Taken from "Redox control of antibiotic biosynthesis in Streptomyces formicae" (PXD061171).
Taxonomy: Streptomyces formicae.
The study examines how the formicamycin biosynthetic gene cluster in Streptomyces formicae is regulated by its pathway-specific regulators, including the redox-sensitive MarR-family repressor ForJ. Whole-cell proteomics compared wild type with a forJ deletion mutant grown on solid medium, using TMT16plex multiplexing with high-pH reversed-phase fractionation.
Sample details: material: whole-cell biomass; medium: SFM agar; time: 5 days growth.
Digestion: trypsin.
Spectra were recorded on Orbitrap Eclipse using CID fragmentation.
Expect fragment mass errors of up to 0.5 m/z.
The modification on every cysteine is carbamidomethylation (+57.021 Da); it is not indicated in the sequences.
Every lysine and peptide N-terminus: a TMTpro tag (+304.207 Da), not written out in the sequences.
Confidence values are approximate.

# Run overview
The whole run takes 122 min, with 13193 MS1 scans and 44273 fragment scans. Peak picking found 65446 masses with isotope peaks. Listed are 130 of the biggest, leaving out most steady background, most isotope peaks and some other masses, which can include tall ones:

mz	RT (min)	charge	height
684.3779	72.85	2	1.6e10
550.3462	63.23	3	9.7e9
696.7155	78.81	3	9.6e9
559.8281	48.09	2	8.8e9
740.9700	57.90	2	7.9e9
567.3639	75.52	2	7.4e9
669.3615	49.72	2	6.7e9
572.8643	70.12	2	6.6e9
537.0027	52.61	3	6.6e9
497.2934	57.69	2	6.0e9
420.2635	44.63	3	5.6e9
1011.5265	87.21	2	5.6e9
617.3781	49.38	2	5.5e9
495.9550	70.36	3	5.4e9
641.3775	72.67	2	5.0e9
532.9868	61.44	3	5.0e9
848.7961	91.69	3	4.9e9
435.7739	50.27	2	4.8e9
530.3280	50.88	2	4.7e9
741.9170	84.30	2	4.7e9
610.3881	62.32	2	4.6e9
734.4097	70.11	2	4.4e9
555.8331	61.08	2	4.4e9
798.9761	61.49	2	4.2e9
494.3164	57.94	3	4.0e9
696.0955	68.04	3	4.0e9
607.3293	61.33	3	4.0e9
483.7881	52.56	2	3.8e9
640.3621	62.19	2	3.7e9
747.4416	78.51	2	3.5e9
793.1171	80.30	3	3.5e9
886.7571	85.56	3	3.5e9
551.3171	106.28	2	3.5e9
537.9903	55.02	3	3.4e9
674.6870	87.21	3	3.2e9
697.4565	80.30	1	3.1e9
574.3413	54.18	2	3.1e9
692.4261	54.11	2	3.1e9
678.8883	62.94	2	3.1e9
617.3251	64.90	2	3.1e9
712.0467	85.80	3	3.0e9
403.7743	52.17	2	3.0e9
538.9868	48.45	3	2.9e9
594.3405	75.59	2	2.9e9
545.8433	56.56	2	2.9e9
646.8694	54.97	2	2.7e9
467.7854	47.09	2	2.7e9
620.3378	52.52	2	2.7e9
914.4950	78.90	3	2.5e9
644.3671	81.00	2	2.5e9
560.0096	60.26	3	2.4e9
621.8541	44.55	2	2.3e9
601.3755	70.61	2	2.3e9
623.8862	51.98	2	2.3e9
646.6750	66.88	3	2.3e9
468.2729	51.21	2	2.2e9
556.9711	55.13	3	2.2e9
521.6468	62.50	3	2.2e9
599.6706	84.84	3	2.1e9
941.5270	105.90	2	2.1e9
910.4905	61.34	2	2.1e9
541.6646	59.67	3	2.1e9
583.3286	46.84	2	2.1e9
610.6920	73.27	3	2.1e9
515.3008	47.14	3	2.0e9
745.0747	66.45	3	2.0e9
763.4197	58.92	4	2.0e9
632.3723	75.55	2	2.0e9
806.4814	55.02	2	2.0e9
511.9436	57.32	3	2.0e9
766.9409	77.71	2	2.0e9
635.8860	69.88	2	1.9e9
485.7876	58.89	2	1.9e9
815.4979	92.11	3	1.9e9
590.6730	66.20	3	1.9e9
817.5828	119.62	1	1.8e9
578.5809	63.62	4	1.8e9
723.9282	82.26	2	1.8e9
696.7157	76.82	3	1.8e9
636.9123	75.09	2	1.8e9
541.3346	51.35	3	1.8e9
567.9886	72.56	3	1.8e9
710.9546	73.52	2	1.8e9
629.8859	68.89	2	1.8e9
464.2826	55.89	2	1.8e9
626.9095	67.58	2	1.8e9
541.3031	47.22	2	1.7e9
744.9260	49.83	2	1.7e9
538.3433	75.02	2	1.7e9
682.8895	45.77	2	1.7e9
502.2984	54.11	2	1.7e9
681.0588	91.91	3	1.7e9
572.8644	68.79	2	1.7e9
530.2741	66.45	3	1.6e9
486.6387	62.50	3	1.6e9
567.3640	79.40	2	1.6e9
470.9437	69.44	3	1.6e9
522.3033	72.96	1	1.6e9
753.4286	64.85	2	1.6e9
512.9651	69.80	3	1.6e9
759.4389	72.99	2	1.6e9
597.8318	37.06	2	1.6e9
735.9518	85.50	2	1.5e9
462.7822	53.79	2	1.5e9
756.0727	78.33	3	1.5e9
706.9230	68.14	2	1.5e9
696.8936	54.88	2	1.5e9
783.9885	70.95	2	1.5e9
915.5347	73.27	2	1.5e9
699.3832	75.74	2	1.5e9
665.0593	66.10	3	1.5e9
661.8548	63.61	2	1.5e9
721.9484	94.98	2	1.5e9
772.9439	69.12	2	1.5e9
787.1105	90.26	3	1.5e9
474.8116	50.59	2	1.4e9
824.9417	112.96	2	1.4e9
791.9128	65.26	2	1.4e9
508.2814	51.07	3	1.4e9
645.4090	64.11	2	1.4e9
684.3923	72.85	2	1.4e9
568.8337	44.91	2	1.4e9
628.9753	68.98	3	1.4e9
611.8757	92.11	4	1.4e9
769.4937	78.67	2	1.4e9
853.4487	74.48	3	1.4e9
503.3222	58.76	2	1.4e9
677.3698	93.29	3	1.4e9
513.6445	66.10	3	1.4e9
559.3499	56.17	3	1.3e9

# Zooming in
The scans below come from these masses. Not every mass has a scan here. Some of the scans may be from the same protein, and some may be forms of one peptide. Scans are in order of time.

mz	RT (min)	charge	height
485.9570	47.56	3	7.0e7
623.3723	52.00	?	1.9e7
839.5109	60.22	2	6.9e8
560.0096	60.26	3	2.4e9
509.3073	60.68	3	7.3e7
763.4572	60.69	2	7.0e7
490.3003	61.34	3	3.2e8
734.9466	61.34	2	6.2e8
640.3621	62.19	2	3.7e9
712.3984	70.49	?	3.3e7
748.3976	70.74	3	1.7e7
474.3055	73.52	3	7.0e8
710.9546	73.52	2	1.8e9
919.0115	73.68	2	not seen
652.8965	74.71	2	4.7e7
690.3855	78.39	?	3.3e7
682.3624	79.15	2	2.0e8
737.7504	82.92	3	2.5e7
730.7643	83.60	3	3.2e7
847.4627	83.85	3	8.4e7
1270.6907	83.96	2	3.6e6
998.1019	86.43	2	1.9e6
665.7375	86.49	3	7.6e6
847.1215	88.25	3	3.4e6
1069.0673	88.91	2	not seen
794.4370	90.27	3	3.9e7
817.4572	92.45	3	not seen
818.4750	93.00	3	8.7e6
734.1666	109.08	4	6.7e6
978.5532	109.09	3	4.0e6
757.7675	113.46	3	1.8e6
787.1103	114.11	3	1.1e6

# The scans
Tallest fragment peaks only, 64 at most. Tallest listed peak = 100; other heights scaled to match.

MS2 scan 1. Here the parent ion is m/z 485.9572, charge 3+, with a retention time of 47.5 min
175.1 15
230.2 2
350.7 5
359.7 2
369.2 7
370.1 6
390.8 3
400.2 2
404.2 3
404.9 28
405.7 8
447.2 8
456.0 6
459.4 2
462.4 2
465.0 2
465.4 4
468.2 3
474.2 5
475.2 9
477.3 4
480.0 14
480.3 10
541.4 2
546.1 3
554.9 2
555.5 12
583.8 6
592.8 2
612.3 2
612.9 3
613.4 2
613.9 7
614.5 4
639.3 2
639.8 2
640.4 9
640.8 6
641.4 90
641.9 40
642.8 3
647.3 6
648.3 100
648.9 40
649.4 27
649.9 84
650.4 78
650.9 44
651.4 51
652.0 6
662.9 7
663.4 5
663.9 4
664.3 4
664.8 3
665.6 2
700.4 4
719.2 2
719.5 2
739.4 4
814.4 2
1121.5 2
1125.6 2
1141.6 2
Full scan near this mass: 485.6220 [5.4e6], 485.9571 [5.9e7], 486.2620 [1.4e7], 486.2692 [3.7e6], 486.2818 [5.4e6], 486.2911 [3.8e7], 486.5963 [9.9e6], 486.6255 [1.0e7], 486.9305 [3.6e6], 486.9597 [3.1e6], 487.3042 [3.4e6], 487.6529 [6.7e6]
Best match: KAPGFGDR
Estimated probability: 95%
Peak annotations:
* 175.1 = y1
* 648.3 = y6
* 719.5 = y7
* 369.2 = b1^2
* 404.9 = b2^2
* 555.5 = b5^2
* 583.8 = b6^2
* 641.4 = b7^2
* 480.0 = precursor-18^3

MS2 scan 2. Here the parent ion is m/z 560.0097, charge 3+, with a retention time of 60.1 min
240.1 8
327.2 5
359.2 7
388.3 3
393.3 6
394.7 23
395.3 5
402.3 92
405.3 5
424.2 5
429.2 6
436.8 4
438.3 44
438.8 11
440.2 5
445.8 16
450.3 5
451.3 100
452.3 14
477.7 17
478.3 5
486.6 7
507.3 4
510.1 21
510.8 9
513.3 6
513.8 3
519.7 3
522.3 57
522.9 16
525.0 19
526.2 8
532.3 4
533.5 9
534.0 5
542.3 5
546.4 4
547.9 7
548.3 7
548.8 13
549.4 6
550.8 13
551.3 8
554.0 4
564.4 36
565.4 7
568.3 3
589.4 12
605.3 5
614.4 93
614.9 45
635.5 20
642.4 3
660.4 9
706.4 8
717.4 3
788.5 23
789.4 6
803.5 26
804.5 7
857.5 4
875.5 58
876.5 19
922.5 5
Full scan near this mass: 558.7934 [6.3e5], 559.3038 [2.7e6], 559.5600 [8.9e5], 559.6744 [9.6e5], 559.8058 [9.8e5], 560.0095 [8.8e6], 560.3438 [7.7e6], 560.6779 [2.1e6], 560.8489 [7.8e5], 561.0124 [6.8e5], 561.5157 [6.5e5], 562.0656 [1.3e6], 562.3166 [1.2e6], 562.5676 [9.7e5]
Best match: NVAAGASPAALK
Estimated probability: 99%
Peak annotations:
* 451.3 = y1
* 564.4 = y2
* 635.5 = y3
* 706.4 = y4
* 803.5 = y5
* 402.3 = y5^2
* 445.8 = y6^2
* 510.1 = y8^2
* 589.4 = b3
* 660.4 = b4
* 717.4 = b5
* 788.5 = b6
* 394.7 = b6^2
* 875.5 = b7
* 438.3 = b7^2
* 522.3 = b9^2
* 614.4 = b11^2
* 546.4 = y2-18
* 642.4 = b4-18
* 857.5 = b7-18
* 477.7 = b8-18^2
* 548.8 = b10-18^2
* 452.3 = y1+i
* 565.4 = y2+i
* 789.4 = b6+i
* 804.5 = y5+i
* 876.5 = b7+i

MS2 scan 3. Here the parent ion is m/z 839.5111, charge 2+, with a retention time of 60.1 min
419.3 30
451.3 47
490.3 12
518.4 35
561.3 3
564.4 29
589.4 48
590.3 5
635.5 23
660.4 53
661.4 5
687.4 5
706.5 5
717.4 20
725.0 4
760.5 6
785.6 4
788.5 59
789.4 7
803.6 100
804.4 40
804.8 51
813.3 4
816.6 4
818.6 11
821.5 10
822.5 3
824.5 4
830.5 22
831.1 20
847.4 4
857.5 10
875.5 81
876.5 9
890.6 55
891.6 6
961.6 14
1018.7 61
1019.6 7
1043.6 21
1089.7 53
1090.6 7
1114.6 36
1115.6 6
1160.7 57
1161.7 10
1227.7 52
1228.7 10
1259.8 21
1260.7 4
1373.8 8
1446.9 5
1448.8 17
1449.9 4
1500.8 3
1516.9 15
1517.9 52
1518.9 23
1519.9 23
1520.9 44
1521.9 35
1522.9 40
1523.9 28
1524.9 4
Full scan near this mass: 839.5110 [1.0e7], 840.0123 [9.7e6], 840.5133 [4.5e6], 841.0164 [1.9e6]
The same neutral mass as scan 2, at another charge and at about the same time. Recurring here: scan 2's b5, b6, b7, y1, y2, y3, y4 and y5.
Best match: NVAAGASPAALK
Estimated probability: 99%
Peak annotations:
* 451.3 = y1
* 564.4 = y2
* 635.5 = y3
* 706.5 = y4
* 803.6 = y5
* 890.6 = y6
* 961.6 = y7
* 1018.7 = y8
* 1089.7 = y9
* 1160.7 = y10
* 1259.8 = y11
* 419.3 = b1
* 518.4 = b2
* 589.4 = b3
* 660.4 = b4
* 717.4 = b5
* 788.5 = b6
* 875.5 = b7
* 1043.6 = b9
* 1114.6 = b10
* 1227.7 = b11
* 785.6 = y5-18
* 857.5 = b7-18
* 490.3 = a2
* 561.3 = a3
* 760.5 = a6
* 847.4 = a7
* 830.5 = precursor-18^2
* 590.3 = b3+i
* 661.4 = b4+i
* 789.4 = b6+i
* 804.4 = y5+i
* 876.5 = b7+i
* 891.6 = y6+i
* 1019.6 = y8+i
* 1090.6 = y9+i
* 1115.6 = b10+i
* 1161.7 = y10+i
* 1228.7 = b11+i
* 1260.7 = y11+i

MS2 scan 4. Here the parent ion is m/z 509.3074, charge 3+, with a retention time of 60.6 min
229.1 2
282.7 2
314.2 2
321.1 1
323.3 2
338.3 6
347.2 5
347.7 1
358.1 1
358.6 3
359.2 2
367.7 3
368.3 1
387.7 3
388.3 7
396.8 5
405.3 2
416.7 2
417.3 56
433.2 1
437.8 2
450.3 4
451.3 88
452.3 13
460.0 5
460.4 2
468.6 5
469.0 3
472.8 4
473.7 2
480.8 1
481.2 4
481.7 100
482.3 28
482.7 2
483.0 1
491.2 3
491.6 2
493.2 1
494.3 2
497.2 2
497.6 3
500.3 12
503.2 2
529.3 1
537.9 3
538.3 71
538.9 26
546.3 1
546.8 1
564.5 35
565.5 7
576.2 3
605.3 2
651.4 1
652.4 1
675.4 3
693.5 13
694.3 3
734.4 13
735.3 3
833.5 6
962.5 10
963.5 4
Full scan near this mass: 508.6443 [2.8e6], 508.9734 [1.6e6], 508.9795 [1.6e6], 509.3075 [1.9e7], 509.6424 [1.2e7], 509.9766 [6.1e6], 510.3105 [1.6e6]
Best match: GAATEVELK
Estimated probability: 99%
Peak annotations:
* 451.3 = y1
* 564.5 = y2
* 282.7 = y2^2
* 693.5 = y3
* 347.2 = y3^2
* 396.8 = y4^2
* 605.3 = b4
* 734.4 = b5
* 367.7 = b5^2
* 833.5 = b6
* 417.3 = b6^2
* 962.5 = b7
* 481.7 = b7^2
* 538.3 = b8^2
* 675.4 = y3-18
* 472.8 = b7-18^2
* 452.3 = y1+i
* 565.5 = y2+i
* 694.3 = y3+i
* 735.3 = b5+i
* 963.5 = b7+i

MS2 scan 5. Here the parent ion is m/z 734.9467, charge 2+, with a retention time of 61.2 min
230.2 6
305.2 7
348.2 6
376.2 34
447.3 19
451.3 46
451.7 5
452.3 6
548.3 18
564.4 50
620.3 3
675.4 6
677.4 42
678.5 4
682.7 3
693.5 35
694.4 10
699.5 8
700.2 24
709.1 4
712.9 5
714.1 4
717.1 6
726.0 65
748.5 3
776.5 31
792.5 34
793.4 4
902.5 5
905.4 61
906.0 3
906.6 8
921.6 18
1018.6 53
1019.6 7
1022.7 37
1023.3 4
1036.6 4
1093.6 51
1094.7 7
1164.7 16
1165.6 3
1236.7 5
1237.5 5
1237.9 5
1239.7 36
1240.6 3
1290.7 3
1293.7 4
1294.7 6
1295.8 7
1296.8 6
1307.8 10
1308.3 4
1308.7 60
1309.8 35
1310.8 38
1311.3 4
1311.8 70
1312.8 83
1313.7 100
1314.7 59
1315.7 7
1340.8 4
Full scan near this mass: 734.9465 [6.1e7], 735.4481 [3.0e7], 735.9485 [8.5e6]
Compared with scan 4, the neutral mass is about 57.02 Da lighter. Recurring here: that scan's y1, y2 and y3. Shifted by that mass: scan 4's b4 to 548.3 (b3 here), b5 to 677.4 (b4 here), b6 to 776.5 (b5 here), b7 to 905.4 (b6 here).
Best match: AATEVELK
Estimated probability: 99%
Peak annotations:
* 451.3 = y1
* 564.4 = y2
* 693.5 = y3
* 792.5 = y4
* 921.6 = y5
* 1022.7 = y6
* 1093.6 = y7
* 376.2 = b1
* 447.3 = b2
* 548.3 = b3
* 677.4 = b4
* 776.5 = b5
* 905.4 = b6
* 1018.6 = b7
* 675.4 = y3-18
* 348.2 = a1
* 748.5 = a5
* 726.0 = precursor-18^2
* 678.5 = b4+i
* 694.4 = y3+i
* 793.4 = y4+i
* 1019.6 = b7+i
* 1094.7 = y7+i

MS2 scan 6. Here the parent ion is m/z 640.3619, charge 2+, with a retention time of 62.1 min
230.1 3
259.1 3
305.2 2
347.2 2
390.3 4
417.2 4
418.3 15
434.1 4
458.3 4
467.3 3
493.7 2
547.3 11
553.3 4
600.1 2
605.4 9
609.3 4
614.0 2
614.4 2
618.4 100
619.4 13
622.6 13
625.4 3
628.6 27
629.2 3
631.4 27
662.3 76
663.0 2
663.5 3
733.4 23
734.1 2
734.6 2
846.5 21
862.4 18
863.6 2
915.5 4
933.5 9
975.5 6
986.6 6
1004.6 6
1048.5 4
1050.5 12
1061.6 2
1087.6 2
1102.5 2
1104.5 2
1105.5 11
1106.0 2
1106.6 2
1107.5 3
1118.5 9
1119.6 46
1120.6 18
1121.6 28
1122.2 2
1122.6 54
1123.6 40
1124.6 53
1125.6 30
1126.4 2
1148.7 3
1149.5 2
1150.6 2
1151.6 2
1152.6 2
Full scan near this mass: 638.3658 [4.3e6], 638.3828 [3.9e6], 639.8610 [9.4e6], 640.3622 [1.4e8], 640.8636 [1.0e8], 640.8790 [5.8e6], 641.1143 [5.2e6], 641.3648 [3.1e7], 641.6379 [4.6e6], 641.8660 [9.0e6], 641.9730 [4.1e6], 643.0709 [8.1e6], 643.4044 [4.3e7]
Best match: LEDAISATR
Estimated probability: 99%
Peak annotations:
* 347.2 = y3
* 618.4 = y6
* 862.4 = y8
* 418.3 = b1
* 662.3 = b3
* 846.5 = b5
* 933.5 = b6
* 1004.6 = b7
* 1105.5 = b8
* 259.1 = y2-17
* 417.2 = y4-17
* 915.5 = b6-18
* 986.6 = b7-18
* 1087.6 = b8-18
* 390.3 = a1
* 547.3 = y5 or b2
* 733.4 = b4 or y7
* 631.4 = precursor-18^2
* 619.4 = y6+i
* 863.6 = y8+i

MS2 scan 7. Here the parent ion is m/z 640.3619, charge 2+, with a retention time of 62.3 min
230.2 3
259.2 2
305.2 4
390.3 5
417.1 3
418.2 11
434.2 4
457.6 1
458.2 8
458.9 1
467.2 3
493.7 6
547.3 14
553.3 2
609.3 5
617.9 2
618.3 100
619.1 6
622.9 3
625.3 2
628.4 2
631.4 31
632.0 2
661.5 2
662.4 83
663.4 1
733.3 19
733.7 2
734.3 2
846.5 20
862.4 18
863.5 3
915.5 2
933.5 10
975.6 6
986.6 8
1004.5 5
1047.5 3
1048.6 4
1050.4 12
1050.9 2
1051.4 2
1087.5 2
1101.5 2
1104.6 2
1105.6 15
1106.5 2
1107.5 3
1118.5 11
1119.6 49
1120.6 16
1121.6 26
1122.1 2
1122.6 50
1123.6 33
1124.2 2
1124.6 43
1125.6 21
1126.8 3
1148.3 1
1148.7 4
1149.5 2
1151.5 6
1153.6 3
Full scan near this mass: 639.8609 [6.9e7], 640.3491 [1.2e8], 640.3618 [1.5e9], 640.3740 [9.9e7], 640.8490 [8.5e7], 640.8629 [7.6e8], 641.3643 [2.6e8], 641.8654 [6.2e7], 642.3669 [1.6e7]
The same precursor as scan 6 and at about the same time. The peaks in common include that scan's b1, b3, b5, b6, b7, b8, y6 and y8.
Best match: LEDAISATR
Estimated probability: 99%
Peak annotations:
* 434.2 = y4
* 618.3 = y6
* 733.3 = y7
* 862.4 = y8
* 418.2 = b1
* 662.4 = b3
* 846.5 = b5
* 933.5 = b6
* 1004.5 = b7
* 1105.6 = b8
* 417.1 = y4-17
* 915.5 = b6-18
* 986.6 = b7-18
* 390.3 = a1
* 547.3 = y5 or b2
* 631.4 = precursor-18^2
* 619.1 = y6+i
* 663.4 = b3+i
* 863.5 = y8+i
* 1106.5 = b8+i

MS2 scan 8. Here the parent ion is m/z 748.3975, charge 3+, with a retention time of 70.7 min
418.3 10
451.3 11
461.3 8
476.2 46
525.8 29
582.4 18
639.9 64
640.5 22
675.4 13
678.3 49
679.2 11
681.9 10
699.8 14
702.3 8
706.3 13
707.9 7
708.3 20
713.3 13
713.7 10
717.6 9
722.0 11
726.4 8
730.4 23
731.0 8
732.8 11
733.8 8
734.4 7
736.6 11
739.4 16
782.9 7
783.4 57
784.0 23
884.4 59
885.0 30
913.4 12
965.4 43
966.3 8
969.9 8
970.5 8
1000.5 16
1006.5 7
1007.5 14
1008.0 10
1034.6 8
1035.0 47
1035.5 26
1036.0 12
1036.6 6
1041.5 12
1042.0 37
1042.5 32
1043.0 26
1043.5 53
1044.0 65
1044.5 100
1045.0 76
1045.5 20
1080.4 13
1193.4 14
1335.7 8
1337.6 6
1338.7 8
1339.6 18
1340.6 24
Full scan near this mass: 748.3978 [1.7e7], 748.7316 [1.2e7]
Best match: IKAEIDATDSDWDR
Estimated probability: 99%
Peak annotations:
* 476.2 = y3
* 678.3 = y5
* 965.4 = y8
* 1080.4 = y9
* 1193.4 = y10
* 913.4 = y13^2
* 418.3 = b1
* 461.3 = b3^2
* 525.8 = b4^2
* 582.4 = b5^2
* 639.9 = b6^2
* 675.4 = b7^2
* 726.4 = b8^2
* 783.4 = b9^2
* 884.4 = b11^2
* 1035.0 = b13^2
* 679.2 = y5+i
* 966.3 = y8+i

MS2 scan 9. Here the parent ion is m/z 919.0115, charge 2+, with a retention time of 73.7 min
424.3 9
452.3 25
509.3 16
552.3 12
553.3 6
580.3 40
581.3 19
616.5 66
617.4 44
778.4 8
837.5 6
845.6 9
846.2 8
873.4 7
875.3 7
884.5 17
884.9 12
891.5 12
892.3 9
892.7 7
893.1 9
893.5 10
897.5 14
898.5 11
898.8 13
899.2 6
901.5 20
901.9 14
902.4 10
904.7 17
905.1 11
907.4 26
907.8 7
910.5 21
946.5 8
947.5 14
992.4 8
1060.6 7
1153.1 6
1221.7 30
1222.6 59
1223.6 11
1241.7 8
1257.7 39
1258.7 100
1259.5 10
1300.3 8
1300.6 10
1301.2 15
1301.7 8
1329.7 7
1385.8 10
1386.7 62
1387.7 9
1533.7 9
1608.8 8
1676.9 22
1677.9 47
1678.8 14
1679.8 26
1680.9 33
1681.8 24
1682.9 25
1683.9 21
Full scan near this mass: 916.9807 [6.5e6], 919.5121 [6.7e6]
Best match: FGAPTITNDGVTIAR
Estimated probability: 99%
Peak annotations:
* 616.5 = y6
* 946.5 = y9
* 1257.7 = y12
* 1385.8 = y14
* 452.3 = b1
* 509.3 = b2
* 580.3 = b3
* 778.4 = b5
* 891.5 = b6
* 1221.7 = b9
* 873.4 = b6-18
* 424.3 = a1
* 552.3 = a3
* 581.3 = b3+i

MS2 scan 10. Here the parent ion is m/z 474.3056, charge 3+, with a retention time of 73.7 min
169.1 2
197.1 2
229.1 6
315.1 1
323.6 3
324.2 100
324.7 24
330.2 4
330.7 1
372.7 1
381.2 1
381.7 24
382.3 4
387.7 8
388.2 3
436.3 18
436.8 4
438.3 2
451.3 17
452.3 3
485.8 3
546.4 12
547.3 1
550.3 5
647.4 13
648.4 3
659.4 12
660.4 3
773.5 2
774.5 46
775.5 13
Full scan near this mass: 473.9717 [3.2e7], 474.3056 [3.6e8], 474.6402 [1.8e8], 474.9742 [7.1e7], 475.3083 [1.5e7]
Best match: AGLLDPVK
Estimated probability: 99%
Peak annotations:
* 451.3 = y1
* 550.3 = y2
* 647.4 = y3
* 324.2 = y3^2
* 381.7 = y4^2
* 546.4 = b3
* 659.4 = b4
* 330.2 = b4^2
* 774.5 = b5
* 387.7 = b5^2
* 436.3 = b6^2
* 452.3 = y1+i
* 547.3 = b3+i
* 648.4 = y3+i
* 660.4 = b4+i
* 775.5 = b5+i

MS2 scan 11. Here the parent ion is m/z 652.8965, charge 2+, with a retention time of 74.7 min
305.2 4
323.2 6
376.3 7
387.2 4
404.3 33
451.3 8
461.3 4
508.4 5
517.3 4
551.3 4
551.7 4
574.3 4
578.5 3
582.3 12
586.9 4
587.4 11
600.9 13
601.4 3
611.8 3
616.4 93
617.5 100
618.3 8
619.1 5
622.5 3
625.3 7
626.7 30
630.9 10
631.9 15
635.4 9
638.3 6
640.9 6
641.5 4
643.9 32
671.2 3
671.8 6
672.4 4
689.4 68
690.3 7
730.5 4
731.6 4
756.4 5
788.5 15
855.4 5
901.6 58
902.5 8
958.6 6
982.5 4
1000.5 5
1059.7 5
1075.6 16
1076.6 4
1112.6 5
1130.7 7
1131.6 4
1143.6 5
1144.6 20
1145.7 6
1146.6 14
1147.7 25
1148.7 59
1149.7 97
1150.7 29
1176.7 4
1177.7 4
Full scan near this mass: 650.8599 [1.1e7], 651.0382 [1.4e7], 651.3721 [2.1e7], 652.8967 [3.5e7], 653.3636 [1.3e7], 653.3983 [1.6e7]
Best match: VGLDVLGTAR
Estimated probability: 99%
Peak annotations:
* 517.3 = y5
* 616.4 = y6
* 901.6 = y9
* 461.3 = b2
* 574.3 = b3
* 689.4 = b4
* 788.5 = b5
* 958.6 = b7
* 1059.7 = b8
* 1130.7 = b9
* 387.2 = y4-17
* 1112.6 = b9-18
* 376.3 = a1
* 404.3 = b1 or y4
* 643.9 = precursor-18^2
* 690.3 = b4+i
* 902.5 = y9+i
* 1131.6 = b9+i

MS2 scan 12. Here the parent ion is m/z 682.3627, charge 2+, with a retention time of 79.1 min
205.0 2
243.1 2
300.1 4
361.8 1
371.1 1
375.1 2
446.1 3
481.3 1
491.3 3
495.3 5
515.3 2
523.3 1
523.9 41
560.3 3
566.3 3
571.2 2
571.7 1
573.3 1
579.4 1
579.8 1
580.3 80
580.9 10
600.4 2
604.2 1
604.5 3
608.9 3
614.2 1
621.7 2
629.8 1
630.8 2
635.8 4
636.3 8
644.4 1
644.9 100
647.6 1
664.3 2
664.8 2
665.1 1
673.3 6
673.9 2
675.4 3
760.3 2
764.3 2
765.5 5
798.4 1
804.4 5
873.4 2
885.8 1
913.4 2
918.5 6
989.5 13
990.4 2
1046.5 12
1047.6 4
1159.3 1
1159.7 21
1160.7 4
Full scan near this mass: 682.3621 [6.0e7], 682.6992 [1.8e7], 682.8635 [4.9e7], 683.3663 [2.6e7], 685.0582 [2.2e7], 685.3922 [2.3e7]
Best match: WIAENAGLEG
Estimated probability: 99%
Peak annotations:
* 205.0 = y2
* 375.1 = y4
* 446.1 = y5
* 560.3 = y6
* 491.3 = b1
* 604.5 = b2
* 675.4 = b3
* 804.4 = b4
* 918.5 = b5
* 989.5 = b6
* 1046.5 = b7
* 1159.7 = b8
* 300.1 = y3-18
* 673.3 = precursor-18^2
* 990.4 = b6+i
* 1047.6 = b7+i
* 1160.7 = b8+i

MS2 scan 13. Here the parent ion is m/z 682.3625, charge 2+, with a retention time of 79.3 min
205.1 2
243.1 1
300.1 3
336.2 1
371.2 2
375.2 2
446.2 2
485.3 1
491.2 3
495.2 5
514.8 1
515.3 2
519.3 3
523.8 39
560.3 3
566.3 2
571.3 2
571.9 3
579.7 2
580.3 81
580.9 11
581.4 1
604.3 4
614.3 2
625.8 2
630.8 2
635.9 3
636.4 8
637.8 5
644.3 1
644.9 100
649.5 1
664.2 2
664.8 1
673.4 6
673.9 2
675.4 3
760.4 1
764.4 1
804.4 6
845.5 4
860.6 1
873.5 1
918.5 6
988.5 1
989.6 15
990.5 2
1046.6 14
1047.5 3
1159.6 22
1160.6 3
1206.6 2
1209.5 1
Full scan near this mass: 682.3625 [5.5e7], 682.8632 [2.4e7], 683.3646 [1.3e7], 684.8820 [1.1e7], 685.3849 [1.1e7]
Same precursor as scan 12 and at about the same time. The peaks in common include that scan's b5, b6, b7, b8, y2, y4, y5 and y6.
Best match: WIAENAGLEG
Estimated probability: 99%
Peak annotations:
* 205.1 = y2
* 375.2 = y4
* 446.2 = y5
* 560.3 = y6
* 491.2 = b1
* 604.3 = b2
* 675.4 = b3
* 804.4 = b4
* 918.5 = b5
* 989.6 = b6
* 1046.6 = b7
* 1159.6 = b8
* 300.1 = y3-18
* 673.4 = precursor-18^2
* 990.5 = b6+i
* 1047.5 = b7+i
* 1160.6 = b8+i

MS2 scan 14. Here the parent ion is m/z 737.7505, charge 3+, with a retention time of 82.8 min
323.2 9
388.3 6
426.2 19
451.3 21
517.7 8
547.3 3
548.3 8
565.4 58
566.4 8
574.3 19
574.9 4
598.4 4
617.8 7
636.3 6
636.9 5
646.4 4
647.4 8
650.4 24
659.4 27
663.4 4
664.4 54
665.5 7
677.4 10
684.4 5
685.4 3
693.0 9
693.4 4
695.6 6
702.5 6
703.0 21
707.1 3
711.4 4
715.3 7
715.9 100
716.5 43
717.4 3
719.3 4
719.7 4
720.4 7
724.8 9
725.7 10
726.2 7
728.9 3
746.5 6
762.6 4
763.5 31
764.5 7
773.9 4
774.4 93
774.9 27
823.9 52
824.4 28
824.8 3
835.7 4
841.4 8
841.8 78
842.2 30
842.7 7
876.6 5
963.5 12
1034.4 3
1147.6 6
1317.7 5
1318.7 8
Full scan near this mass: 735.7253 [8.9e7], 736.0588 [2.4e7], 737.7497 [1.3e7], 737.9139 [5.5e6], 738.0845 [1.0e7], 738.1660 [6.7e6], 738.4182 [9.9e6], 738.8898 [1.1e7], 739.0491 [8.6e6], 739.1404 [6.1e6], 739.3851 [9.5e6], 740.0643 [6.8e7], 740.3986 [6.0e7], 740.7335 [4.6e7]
Best match: EDVEGEALSTLVVNK
Estimated probability: 99%
Peak annotations:
* 451.3 = y1
* 565.4 = y2
* 664.4 = y3
* 763.5 = y4
* 876.6 = y5
* 963.5 = b6
* 1034.4 = b7
* 517.7 = b7^2
* 1147.6 = b8
* 574.3 = b8^2
* 617.8 = b9^2
* 724.8 = b11^2
* 774.4 = b12^2
* 823.9 = b13^2
* 547.3 = y2-18
* 548.3 = y2-17
* 646.4 = y3-18
* 647.4 = y3-17
* 746.5 = y4-17
* 1317.7 = b10-18
* 659.4 = b10-18^2
* 715.9 = b11-18^2
* 566.4 = y2+i
* 665.5 = y3+i
* 764.5 = y4+i

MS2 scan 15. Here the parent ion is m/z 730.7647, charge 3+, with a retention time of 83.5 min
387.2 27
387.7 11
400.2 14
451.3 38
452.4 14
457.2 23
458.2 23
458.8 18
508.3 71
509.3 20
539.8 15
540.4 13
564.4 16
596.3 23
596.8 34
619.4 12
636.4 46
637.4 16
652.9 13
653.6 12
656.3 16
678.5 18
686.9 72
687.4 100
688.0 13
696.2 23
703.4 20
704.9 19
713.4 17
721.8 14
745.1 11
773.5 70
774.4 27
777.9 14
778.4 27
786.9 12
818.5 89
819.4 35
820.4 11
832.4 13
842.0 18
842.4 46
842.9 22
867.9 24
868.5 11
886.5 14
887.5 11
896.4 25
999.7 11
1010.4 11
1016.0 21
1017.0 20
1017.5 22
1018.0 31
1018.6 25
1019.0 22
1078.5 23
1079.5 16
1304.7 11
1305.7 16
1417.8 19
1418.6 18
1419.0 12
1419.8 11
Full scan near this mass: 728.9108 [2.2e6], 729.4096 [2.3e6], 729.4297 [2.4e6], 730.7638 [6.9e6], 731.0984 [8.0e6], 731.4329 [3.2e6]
Best match: AVLDDPYILIHQGK
Estimated probability: 99%
Peak annotations:
* 451.3 = y1
* 508.3 = y2
* 636.4 = y3
* 773.5 = y4
* 387.2 = y4^2
* 886.5 = y5
* 999.7 = y6
* 687.4 = y9^2
* 703.4 = b4
* 818.5 = b5
* 1078.5 = b7
* 539.8 = b7^2
* 596.8 = b8^2
* 1304.7 = b9
* 652.9 = b9^2
* 1417.8 = b10
* 778.4 = b11^2
* 842.4 = b12^2
* 619.4 = y3-17
* 868.5 = y5-18
* 452.4 = y1+i
* 509.3 = y2+i
* 637.4 = y3+i
* 774.4 = y4+i
* 819.4 = b5+i
* 1079.5 = b7+i
* 1418.6 = b10+i

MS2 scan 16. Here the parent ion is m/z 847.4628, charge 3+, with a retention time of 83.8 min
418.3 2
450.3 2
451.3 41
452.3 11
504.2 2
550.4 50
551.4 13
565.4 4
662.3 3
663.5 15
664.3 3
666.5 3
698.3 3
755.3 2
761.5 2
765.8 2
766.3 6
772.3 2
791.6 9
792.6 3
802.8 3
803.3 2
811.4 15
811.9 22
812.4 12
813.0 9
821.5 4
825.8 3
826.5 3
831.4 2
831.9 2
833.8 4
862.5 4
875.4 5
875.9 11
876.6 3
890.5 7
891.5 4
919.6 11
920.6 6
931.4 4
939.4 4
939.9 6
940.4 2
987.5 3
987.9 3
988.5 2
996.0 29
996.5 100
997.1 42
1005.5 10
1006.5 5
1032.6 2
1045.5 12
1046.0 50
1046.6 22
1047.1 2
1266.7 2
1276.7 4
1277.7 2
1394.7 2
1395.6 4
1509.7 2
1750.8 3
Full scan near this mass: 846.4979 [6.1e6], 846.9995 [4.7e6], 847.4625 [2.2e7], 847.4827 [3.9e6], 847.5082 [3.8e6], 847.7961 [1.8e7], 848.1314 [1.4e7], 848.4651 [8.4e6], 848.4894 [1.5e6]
Best match: EVEVEDPYENLGAQLVK
Estimated probability: 99%
Peak annotations:
* 451.3 = y1
* 550.4 = y2
* 663.5 = y3
* 791.6 = y4
* 862.5 = y5
* 919.6 = y6
* 1032.6 = y7
* 826.5 = y12^2
* 662.3 = b3
* 761.5 = b4
* 1005.5 = b6
* 1394.7 = b9
* 811.9 = b11^2
* 875.9 = b13^2
* 939.4 = b14^2
* 452.3 = y1+i
* 551.4 = y2+i
* 664.3 = y3+i
* 792.6 = y4+i
* 920.6 = y6+i
* 1006.5 = b6+i

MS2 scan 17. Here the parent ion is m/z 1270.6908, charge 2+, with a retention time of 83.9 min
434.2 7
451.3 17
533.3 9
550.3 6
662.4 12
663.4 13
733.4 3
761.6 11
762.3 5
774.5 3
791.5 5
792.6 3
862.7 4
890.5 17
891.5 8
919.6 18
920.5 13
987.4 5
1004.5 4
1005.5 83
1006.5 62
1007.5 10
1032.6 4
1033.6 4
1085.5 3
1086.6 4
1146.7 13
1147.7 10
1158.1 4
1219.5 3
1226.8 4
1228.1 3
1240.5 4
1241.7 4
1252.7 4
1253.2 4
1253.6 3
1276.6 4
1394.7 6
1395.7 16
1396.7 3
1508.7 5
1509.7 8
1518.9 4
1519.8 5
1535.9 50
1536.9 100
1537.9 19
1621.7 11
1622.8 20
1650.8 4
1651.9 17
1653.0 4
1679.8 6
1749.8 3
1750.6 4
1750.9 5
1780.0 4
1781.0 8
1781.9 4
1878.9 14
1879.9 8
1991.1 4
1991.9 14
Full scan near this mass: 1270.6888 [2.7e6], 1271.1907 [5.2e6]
Same neutral mass as scan 16, in a different charge state and at about the same time. The peaks in common include that scan's b9, y1, y2, y3, y4, y5, y6 and y7.
Best match: EVEVEDPYENLGAQLVK
Estimated probability: 99%
Peak annotations:
* 451.3 = y1
* 550.3 = y2
* 663.4 = y3
* 791.5 = y4
* 862.7 = y5
* 919.6 = y6
* 1032.6 = y7
* 1146.7 = y8
* 1535.9 = y11
* 1780.0 = y13
* 1878.9 = y14
* 1004.5 = y15^2
* 533.3 = b2
* 662.4 = b3
* 761.6 = b4
* 890.5 = b5
* 1005.5 = b6
* 1394.7 = b9
* 1508.7 = b10
* 1621.7 = b11
* 1749.8 = b13
* 774.5 = y4-17
* 1518.9 = y11-17
* 987.4 = b6-18
* 1085.5 = b7-17
* 733.4 = a4
* 792.6 = y4+i
* 891.5 = b5+i
* 920.5 = y6+i
* 1006.5 = b6+i
* 1147.7 = y8+i
* 1750.6 = b13+i
* 1879.9 = y14+i

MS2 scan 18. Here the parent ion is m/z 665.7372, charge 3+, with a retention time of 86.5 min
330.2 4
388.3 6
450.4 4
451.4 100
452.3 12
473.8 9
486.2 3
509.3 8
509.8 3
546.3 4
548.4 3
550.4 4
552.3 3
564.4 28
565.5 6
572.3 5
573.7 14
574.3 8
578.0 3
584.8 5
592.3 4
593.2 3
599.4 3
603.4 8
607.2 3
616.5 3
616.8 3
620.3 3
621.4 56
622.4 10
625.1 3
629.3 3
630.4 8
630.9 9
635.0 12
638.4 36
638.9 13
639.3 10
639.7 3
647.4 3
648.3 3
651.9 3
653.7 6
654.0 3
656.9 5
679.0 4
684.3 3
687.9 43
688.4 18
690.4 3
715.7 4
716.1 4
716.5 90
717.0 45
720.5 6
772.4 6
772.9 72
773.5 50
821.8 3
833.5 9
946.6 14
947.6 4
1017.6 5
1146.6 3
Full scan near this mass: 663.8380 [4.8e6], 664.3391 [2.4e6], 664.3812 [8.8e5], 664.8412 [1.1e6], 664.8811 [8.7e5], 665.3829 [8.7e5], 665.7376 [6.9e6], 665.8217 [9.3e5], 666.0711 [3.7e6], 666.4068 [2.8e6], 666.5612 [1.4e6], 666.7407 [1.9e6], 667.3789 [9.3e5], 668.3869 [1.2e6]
Best match: LTGGTVIAEEVGLK
Estimated probability: 99%
Peak annotations:
* 451.4 = y1
* 564.4 = y2
* 621.4 = y3
* 720.5 = y4
* 833.5 = b6
* 946.6 = b7
* 473.8 = b7^2
* 1017.6 = b8
* 509.3 = b8^2
* 1146.6 = b9
* 573.7 = b9^2
* 638.4 = b10^2
* 687.9 = b11^2
* 772.9 = b13^2
* 603.4 = y3-18
* 548.4 = a3
* 716.5 = b12^2 or b5-18
* 452.3 = y1+i
* 565.5 = y2+i
* 622.4 = y3+i
* 947.6 = b7+i

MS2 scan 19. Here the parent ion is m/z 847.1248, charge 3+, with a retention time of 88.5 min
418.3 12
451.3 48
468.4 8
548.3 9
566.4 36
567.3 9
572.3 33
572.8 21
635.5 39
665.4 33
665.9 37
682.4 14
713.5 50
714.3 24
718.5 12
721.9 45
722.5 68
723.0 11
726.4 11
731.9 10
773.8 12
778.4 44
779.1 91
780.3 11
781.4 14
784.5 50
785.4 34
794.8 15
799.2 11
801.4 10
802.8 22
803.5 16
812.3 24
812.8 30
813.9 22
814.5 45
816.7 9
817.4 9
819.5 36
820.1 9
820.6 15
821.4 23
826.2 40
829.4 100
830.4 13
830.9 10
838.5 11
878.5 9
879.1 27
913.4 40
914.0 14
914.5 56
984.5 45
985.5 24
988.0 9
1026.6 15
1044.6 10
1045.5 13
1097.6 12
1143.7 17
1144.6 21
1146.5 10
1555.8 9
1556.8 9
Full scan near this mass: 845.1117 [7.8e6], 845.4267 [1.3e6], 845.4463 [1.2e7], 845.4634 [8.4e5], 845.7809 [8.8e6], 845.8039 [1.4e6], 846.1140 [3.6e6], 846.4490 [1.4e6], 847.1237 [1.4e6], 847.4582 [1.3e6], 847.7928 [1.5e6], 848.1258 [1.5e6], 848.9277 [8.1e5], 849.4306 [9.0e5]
Best match: LSAQDPQVGELIAEAM(+15.99)DK
Estimated probability: 99%
Peak annotations:
* 451.3 = y1
* 566.4 = y2
* 713.5 = y3
* 784.5 = y4
* 913.4 = y5
* 984.5 = y6
* 1097.6 = y7
* 812.8 = y12^2
* 418.3 = b1
* 819.5 = b5
* 1044.6 = b7
* 1143.7 = b8
* 665.4 = b10^2
* 721.9 = b11^2
* 1555.8 = b12
* 778.4 = b12^2
* 878.5 = b14^2
* 914.0 = b15^2
* 988.0 = b16^2
* 1045.5 = b17^2
* 803.5 = y12-18^2
* 801.4 = b5-18
* 1026.6 = b7-18
* 548.3 = y2-18 or a3
* 567.3 = y2+i
* 714.3 = y3+i
* 985.5 = y6+i
* 1556.8 = b12+i

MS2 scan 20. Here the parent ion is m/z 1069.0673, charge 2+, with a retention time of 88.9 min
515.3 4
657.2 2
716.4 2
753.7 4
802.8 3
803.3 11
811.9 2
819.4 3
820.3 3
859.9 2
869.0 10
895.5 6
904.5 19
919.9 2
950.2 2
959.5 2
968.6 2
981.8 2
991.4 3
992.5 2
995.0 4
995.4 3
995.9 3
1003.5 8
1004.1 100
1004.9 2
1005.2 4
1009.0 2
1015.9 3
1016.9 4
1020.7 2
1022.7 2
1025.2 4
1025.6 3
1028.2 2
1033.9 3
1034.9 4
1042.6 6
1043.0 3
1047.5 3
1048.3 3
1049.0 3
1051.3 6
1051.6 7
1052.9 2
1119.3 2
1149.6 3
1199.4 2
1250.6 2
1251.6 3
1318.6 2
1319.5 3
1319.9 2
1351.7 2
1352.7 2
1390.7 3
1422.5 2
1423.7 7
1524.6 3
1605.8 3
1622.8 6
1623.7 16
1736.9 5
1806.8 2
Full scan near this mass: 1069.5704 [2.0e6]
Best match: TNDIAGDGTTTATVLAQAL
Estimated probability: 90%
Peak annotations:
* 515.3 = y5
* 1318.6 = y14
* 819.4 = b5
* 991.4 = b7
* 1149.6 = b9
* 1250.6 = b10
* 1351.7 = b11
* 1622.8 = b14
* 1806.8 = b16
* 1605.8 = b14-17
* 1020.7 = a8

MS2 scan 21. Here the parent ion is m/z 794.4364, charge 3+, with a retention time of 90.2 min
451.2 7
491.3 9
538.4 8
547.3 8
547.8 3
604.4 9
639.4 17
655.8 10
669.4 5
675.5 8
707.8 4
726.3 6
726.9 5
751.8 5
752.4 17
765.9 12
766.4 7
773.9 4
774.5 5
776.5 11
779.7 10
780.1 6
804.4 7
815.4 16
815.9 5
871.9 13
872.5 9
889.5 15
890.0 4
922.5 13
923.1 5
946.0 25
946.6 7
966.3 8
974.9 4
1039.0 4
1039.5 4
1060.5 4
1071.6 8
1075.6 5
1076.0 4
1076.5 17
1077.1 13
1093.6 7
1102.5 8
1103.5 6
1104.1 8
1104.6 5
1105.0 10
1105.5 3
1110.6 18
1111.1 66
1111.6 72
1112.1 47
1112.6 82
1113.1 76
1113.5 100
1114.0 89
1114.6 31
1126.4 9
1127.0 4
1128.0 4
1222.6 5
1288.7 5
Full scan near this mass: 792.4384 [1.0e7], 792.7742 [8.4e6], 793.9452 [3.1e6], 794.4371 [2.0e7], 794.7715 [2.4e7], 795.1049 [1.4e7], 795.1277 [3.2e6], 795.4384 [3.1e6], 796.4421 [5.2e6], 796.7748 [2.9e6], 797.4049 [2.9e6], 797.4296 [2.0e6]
Best match: no confident match

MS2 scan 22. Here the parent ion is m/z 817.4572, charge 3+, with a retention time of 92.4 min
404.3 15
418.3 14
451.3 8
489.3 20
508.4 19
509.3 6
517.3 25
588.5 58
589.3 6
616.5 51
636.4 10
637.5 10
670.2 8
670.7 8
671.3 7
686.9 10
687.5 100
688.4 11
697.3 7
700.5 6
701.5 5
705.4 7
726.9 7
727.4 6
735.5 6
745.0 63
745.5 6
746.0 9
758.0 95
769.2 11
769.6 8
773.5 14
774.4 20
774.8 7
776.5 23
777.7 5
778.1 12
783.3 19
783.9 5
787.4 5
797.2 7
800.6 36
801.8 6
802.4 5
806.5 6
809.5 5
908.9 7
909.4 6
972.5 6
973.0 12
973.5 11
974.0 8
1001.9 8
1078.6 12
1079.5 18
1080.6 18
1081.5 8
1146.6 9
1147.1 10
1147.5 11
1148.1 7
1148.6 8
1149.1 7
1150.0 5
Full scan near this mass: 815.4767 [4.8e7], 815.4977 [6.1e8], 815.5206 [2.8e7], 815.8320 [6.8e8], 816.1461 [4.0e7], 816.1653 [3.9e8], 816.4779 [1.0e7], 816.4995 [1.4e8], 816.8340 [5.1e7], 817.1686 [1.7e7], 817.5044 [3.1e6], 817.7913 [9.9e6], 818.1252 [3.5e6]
Against scan 15, this peptide measures about 260.08 Da heavier. Recurring here: that scan's y1, y2, y4 and y9^2. Moved by the same mass, divided by the ion's charge: scan 15's b5 to 1078.6 (b7 here), b7^2 to 670.2 (b9^2 here), b9^2 to 783.3 (b11^2 here).
Best match: MEAVLDDPYILIHQGK
Estimated probability: 90%
Peak annotations:
* 451.3 = y1
* 508.4 = y2
* 773.5 = y4
* 686.9 = y9^2
* 735.5 = b4
* 1078.6 = b7
* 588.5 = b8^2
* 670.2 = b9^2
* 783.3 = b11^2
* 636.4 = y3 or b3
* 509.3 = y2+i

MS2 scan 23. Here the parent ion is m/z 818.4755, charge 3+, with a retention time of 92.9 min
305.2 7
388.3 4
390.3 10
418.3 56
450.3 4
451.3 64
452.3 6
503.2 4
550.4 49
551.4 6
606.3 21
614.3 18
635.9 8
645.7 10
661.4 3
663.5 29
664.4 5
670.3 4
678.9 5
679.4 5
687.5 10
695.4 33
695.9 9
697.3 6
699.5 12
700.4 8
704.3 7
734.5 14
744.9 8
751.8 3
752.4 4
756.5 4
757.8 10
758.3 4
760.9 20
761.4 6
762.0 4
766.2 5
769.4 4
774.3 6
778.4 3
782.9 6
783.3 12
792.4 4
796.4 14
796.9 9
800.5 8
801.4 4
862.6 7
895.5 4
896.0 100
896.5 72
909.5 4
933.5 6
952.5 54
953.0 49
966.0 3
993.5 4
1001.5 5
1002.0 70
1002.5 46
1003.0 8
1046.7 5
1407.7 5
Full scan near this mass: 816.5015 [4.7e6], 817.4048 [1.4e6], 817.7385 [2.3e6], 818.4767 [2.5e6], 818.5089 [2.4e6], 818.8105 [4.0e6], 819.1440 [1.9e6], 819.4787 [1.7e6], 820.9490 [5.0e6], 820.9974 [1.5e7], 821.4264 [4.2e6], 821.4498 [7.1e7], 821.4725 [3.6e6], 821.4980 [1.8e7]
Best match: DIAGDGTTTATVLAQALVK
Estimated probability: 99%
Peak annotations:
* 451.3 = y1
* 550.4 = y2
* 663.5 = y3
* 734.5 = y4
* 862.6 = y5
* 933.5 = y6
* 1046.7 = y7
* 661.4 = b4
* 1407.7 = b12
* 704.3 = b12^2
* 796.4 = b14^2
* 896.0 = b16^2
* 952.5 = b17^2
* 1002.0 = b18^2
* 758.3 = b5-18
* 695.4 = b12-18^2
* 645.7 = y3-18 or b11-18^2
* 760.9 = b13^2 or y12^2
* 452.3 = y1+i
* 551.4 = y2+i
* 664.4 = y3+i

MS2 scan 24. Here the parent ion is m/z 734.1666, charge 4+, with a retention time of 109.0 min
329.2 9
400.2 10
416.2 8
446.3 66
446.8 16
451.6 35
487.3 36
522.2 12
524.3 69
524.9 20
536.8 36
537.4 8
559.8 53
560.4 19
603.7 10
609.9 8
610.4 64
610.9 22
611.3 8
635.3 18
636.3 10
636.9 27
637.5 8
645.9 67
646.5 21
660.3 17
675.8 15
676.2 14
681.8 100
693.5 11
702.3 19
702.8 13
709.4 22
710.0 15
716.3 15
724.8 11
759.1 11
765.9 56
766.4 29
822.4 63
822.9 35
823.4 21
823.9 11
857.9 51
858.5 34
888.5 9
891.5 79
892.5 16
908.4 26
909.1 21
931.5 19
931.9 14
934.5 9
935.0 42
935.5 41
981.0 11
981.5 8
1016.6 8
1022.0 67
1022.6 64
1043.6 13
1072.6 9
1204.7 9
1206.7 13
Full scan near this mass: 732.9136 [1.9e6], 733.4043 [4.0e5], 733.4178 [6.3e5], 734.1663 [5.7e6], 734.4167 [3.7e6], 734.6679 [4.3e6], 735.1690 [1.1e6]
Best match: GIDAAVAAVSEELLATARPIDDK
Estimated probability: 99%
Peak annotations:
* 451.6 = y1
* 681.8 = y3
* 891.5 = y5
* 702.8 = y10^2
* 931.9 = y14^2
* 981.5 = y15^2
* 1016.6 = y16^2
* 765.9 = b13^2
* 822.4 = b14^2
* 857.9 = b15^2
* 1022.0 = b18^2
* 935.5 = b17-18^2
* 892.5 = y5+i

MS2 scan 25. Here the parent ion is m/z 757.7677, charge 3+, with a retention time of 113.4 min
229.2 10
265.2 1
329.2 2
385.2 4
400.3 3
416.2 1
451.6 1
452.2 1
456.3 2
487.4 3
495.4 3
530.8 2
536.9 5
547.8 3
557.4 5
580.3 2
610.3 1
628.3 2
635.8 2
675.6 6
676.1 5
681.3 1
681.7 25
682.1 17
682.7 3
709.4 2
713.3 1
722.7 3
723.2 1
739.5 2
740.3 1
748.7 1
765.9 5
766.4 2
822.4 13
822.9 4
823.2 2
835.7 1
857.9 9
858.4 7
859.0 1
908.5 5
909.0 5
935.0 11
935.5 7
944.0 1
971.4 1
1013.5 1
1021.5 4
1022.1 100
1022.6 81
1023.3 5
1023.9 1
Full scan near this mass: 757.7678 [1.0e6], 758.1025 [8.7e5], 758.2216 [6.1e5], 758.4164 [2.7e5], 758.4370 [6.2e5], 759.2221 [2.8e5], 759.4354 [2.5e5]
Relative to scan 24, this peptide measures about 662.36 Da lighter. Recurring here: that scan's b13^2, b14^2, b15^2 and b18^2. Moved by the same mass: that scan's y5 to 229.2 (y2 here).
Best match: GIDAAVAAVSEELLATARPI
Estimated probability: 90%
Peak annotations:
* 229.2 = y2
* 385.2 = y3
* 456.3 = y4
* 557.4 = y5
* 628.3 = y6
* 709.4 = b12^2
* 765.9 = b13^2
* 822.4 = b14^2
* 857.9 = b15^2
* 908.5 = b16^2
* 1022.1 = b18^2
* 935.0 = b17-18^2

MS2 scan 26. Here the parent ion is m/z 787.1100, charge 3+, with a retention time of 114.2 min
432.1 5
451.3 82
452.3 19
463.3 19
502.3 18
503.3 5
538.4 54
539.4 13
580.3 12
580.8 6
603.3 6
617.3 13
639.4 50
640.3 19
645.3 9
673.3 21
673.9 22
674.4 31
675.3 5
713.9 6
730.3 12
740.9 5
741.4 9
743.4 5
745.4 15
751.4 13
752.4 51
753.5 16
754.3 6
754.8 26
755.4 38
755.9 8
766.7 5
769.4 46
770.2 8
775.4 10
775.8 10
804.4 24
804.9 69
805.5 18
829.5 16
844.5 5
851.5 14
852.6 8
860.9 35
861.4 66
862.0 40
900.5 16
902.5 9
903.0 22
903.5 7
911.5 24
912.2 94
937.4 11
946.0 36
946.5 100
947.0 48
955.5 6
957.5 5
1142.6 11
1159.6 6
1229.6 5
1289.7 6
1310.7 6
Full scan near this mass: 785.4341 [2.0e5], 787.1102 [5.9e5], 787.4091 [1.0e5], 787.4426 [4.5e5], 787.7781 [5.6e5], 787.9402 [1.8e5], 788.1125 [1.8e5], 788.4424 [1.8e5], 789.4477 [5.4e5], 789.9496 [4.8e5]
Best match: WIAENAGLEGYVITSK
Estimated probability: 99%
Peak annotations:
* 451.3 = y1
* 538.4 = y2
* 639.4 = y3
* 752.4 = y4
* 851.5 = y5
* 1159.6 = b8
* 580.3 = b8^2
* 645.3 = b9^2
* 673.3 = b10^2
* 755.4 = b11^2
* 804.9 = b12^2
* 861.4 = b13^2
* 911.5 = b14^2
* 900.5 = b5-18
* 902.5 = b14-18^2
* 946.0 = b15-18^2
* 463.3 = a1
* 452.3 = y1+i
* 539.4 = y2+i
* 640.3 = y3+i
* 753.5 = y4+i
* 852.6 = y5+i

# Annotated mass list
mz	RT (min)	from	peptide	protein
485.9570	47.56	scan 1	KAPGFGDR	groEL
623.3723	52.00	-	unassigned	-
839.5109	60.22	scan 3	NVAAGASPAALK	groEL
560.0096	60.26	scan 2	NVAAGASPAALK	groEL
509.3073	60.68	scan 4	GAATEVELK	groEL
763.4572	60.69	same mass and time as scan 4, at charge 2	GAATEVELK	groEL
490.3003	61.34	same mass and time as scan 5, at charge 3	AATEVELK	groEL
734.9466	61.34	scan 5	AATEVELK	groEL
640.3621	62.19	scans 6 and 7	LEDAISATR	groEL
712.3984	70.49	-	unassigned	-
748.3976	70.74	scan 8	IKAEIDATDSDWDR	groEL
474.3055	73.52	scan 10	AGLLDPVK	groEL
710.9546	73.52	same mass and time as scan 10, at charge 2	AGLLDPVK	groEL
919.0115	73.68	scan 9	FGAPTITNDGVTIAR	groEL
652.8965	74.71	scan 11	VGLDVLGTAR	groEL
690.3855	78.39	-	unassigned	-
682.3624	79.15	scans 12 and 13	WIAENAGLEG	groEL
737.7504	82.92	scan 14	EDVEGEALSTLVVNK	groEL
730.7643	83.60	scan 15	AVLDDPYILIHQGK	groEL
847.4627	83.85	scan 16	EVEVEDPYENLGAQLVK	groEL
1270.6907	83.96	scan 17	EVEVEDPYENLGAQLVK	groEL
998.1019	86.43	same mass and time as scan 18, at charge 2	LTGGTVIAEEVGLK	groEL
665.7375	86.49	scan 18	LTGGTVIAEEVGLK	groEL
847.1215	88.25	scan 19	LSAQDPQVGELIAEAM(+15.99)DK	groEL
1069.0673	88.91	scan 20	TNDIAGDGTTTATVLAQAL	groEL
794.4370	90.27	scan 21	unassigned	-
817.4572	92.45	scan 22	MEAVLDDPYILIHQGK	groEL
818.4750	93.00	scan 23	DIAGDGTTTATVLAQALVK	groEL
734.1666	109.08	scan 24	GIDAAVAAVSEELLATARPIDDK	groEL
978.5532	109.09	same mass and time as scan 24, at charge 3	GIDAAVAAVSEELLATARPIDDK	groEL
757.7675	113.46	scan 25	GIDAAVAAVSEELLATARPI	groEL
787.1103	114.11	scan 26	WIAENAGLEGYVITSK	groEL

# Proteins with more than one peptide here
- Scans 1, 2, 3, 4, 5, 6, 7, 8, 9, 10, 11, 12, 13, 14, 15, 16, 17, 18, 19, 20, 22, 23, 24, 25 and 26: 21 peptides of Chaperonin GroEL (groEL, A0A291QDT9). These scans cover residues 43-74, 80-100, 105-116, 118-140, 149-166, 209-224, 252-266, 277-284, 295-308, 312-321, 349-362, 382-390, 396-404, 453-468 and 491-498 of its 542 residues.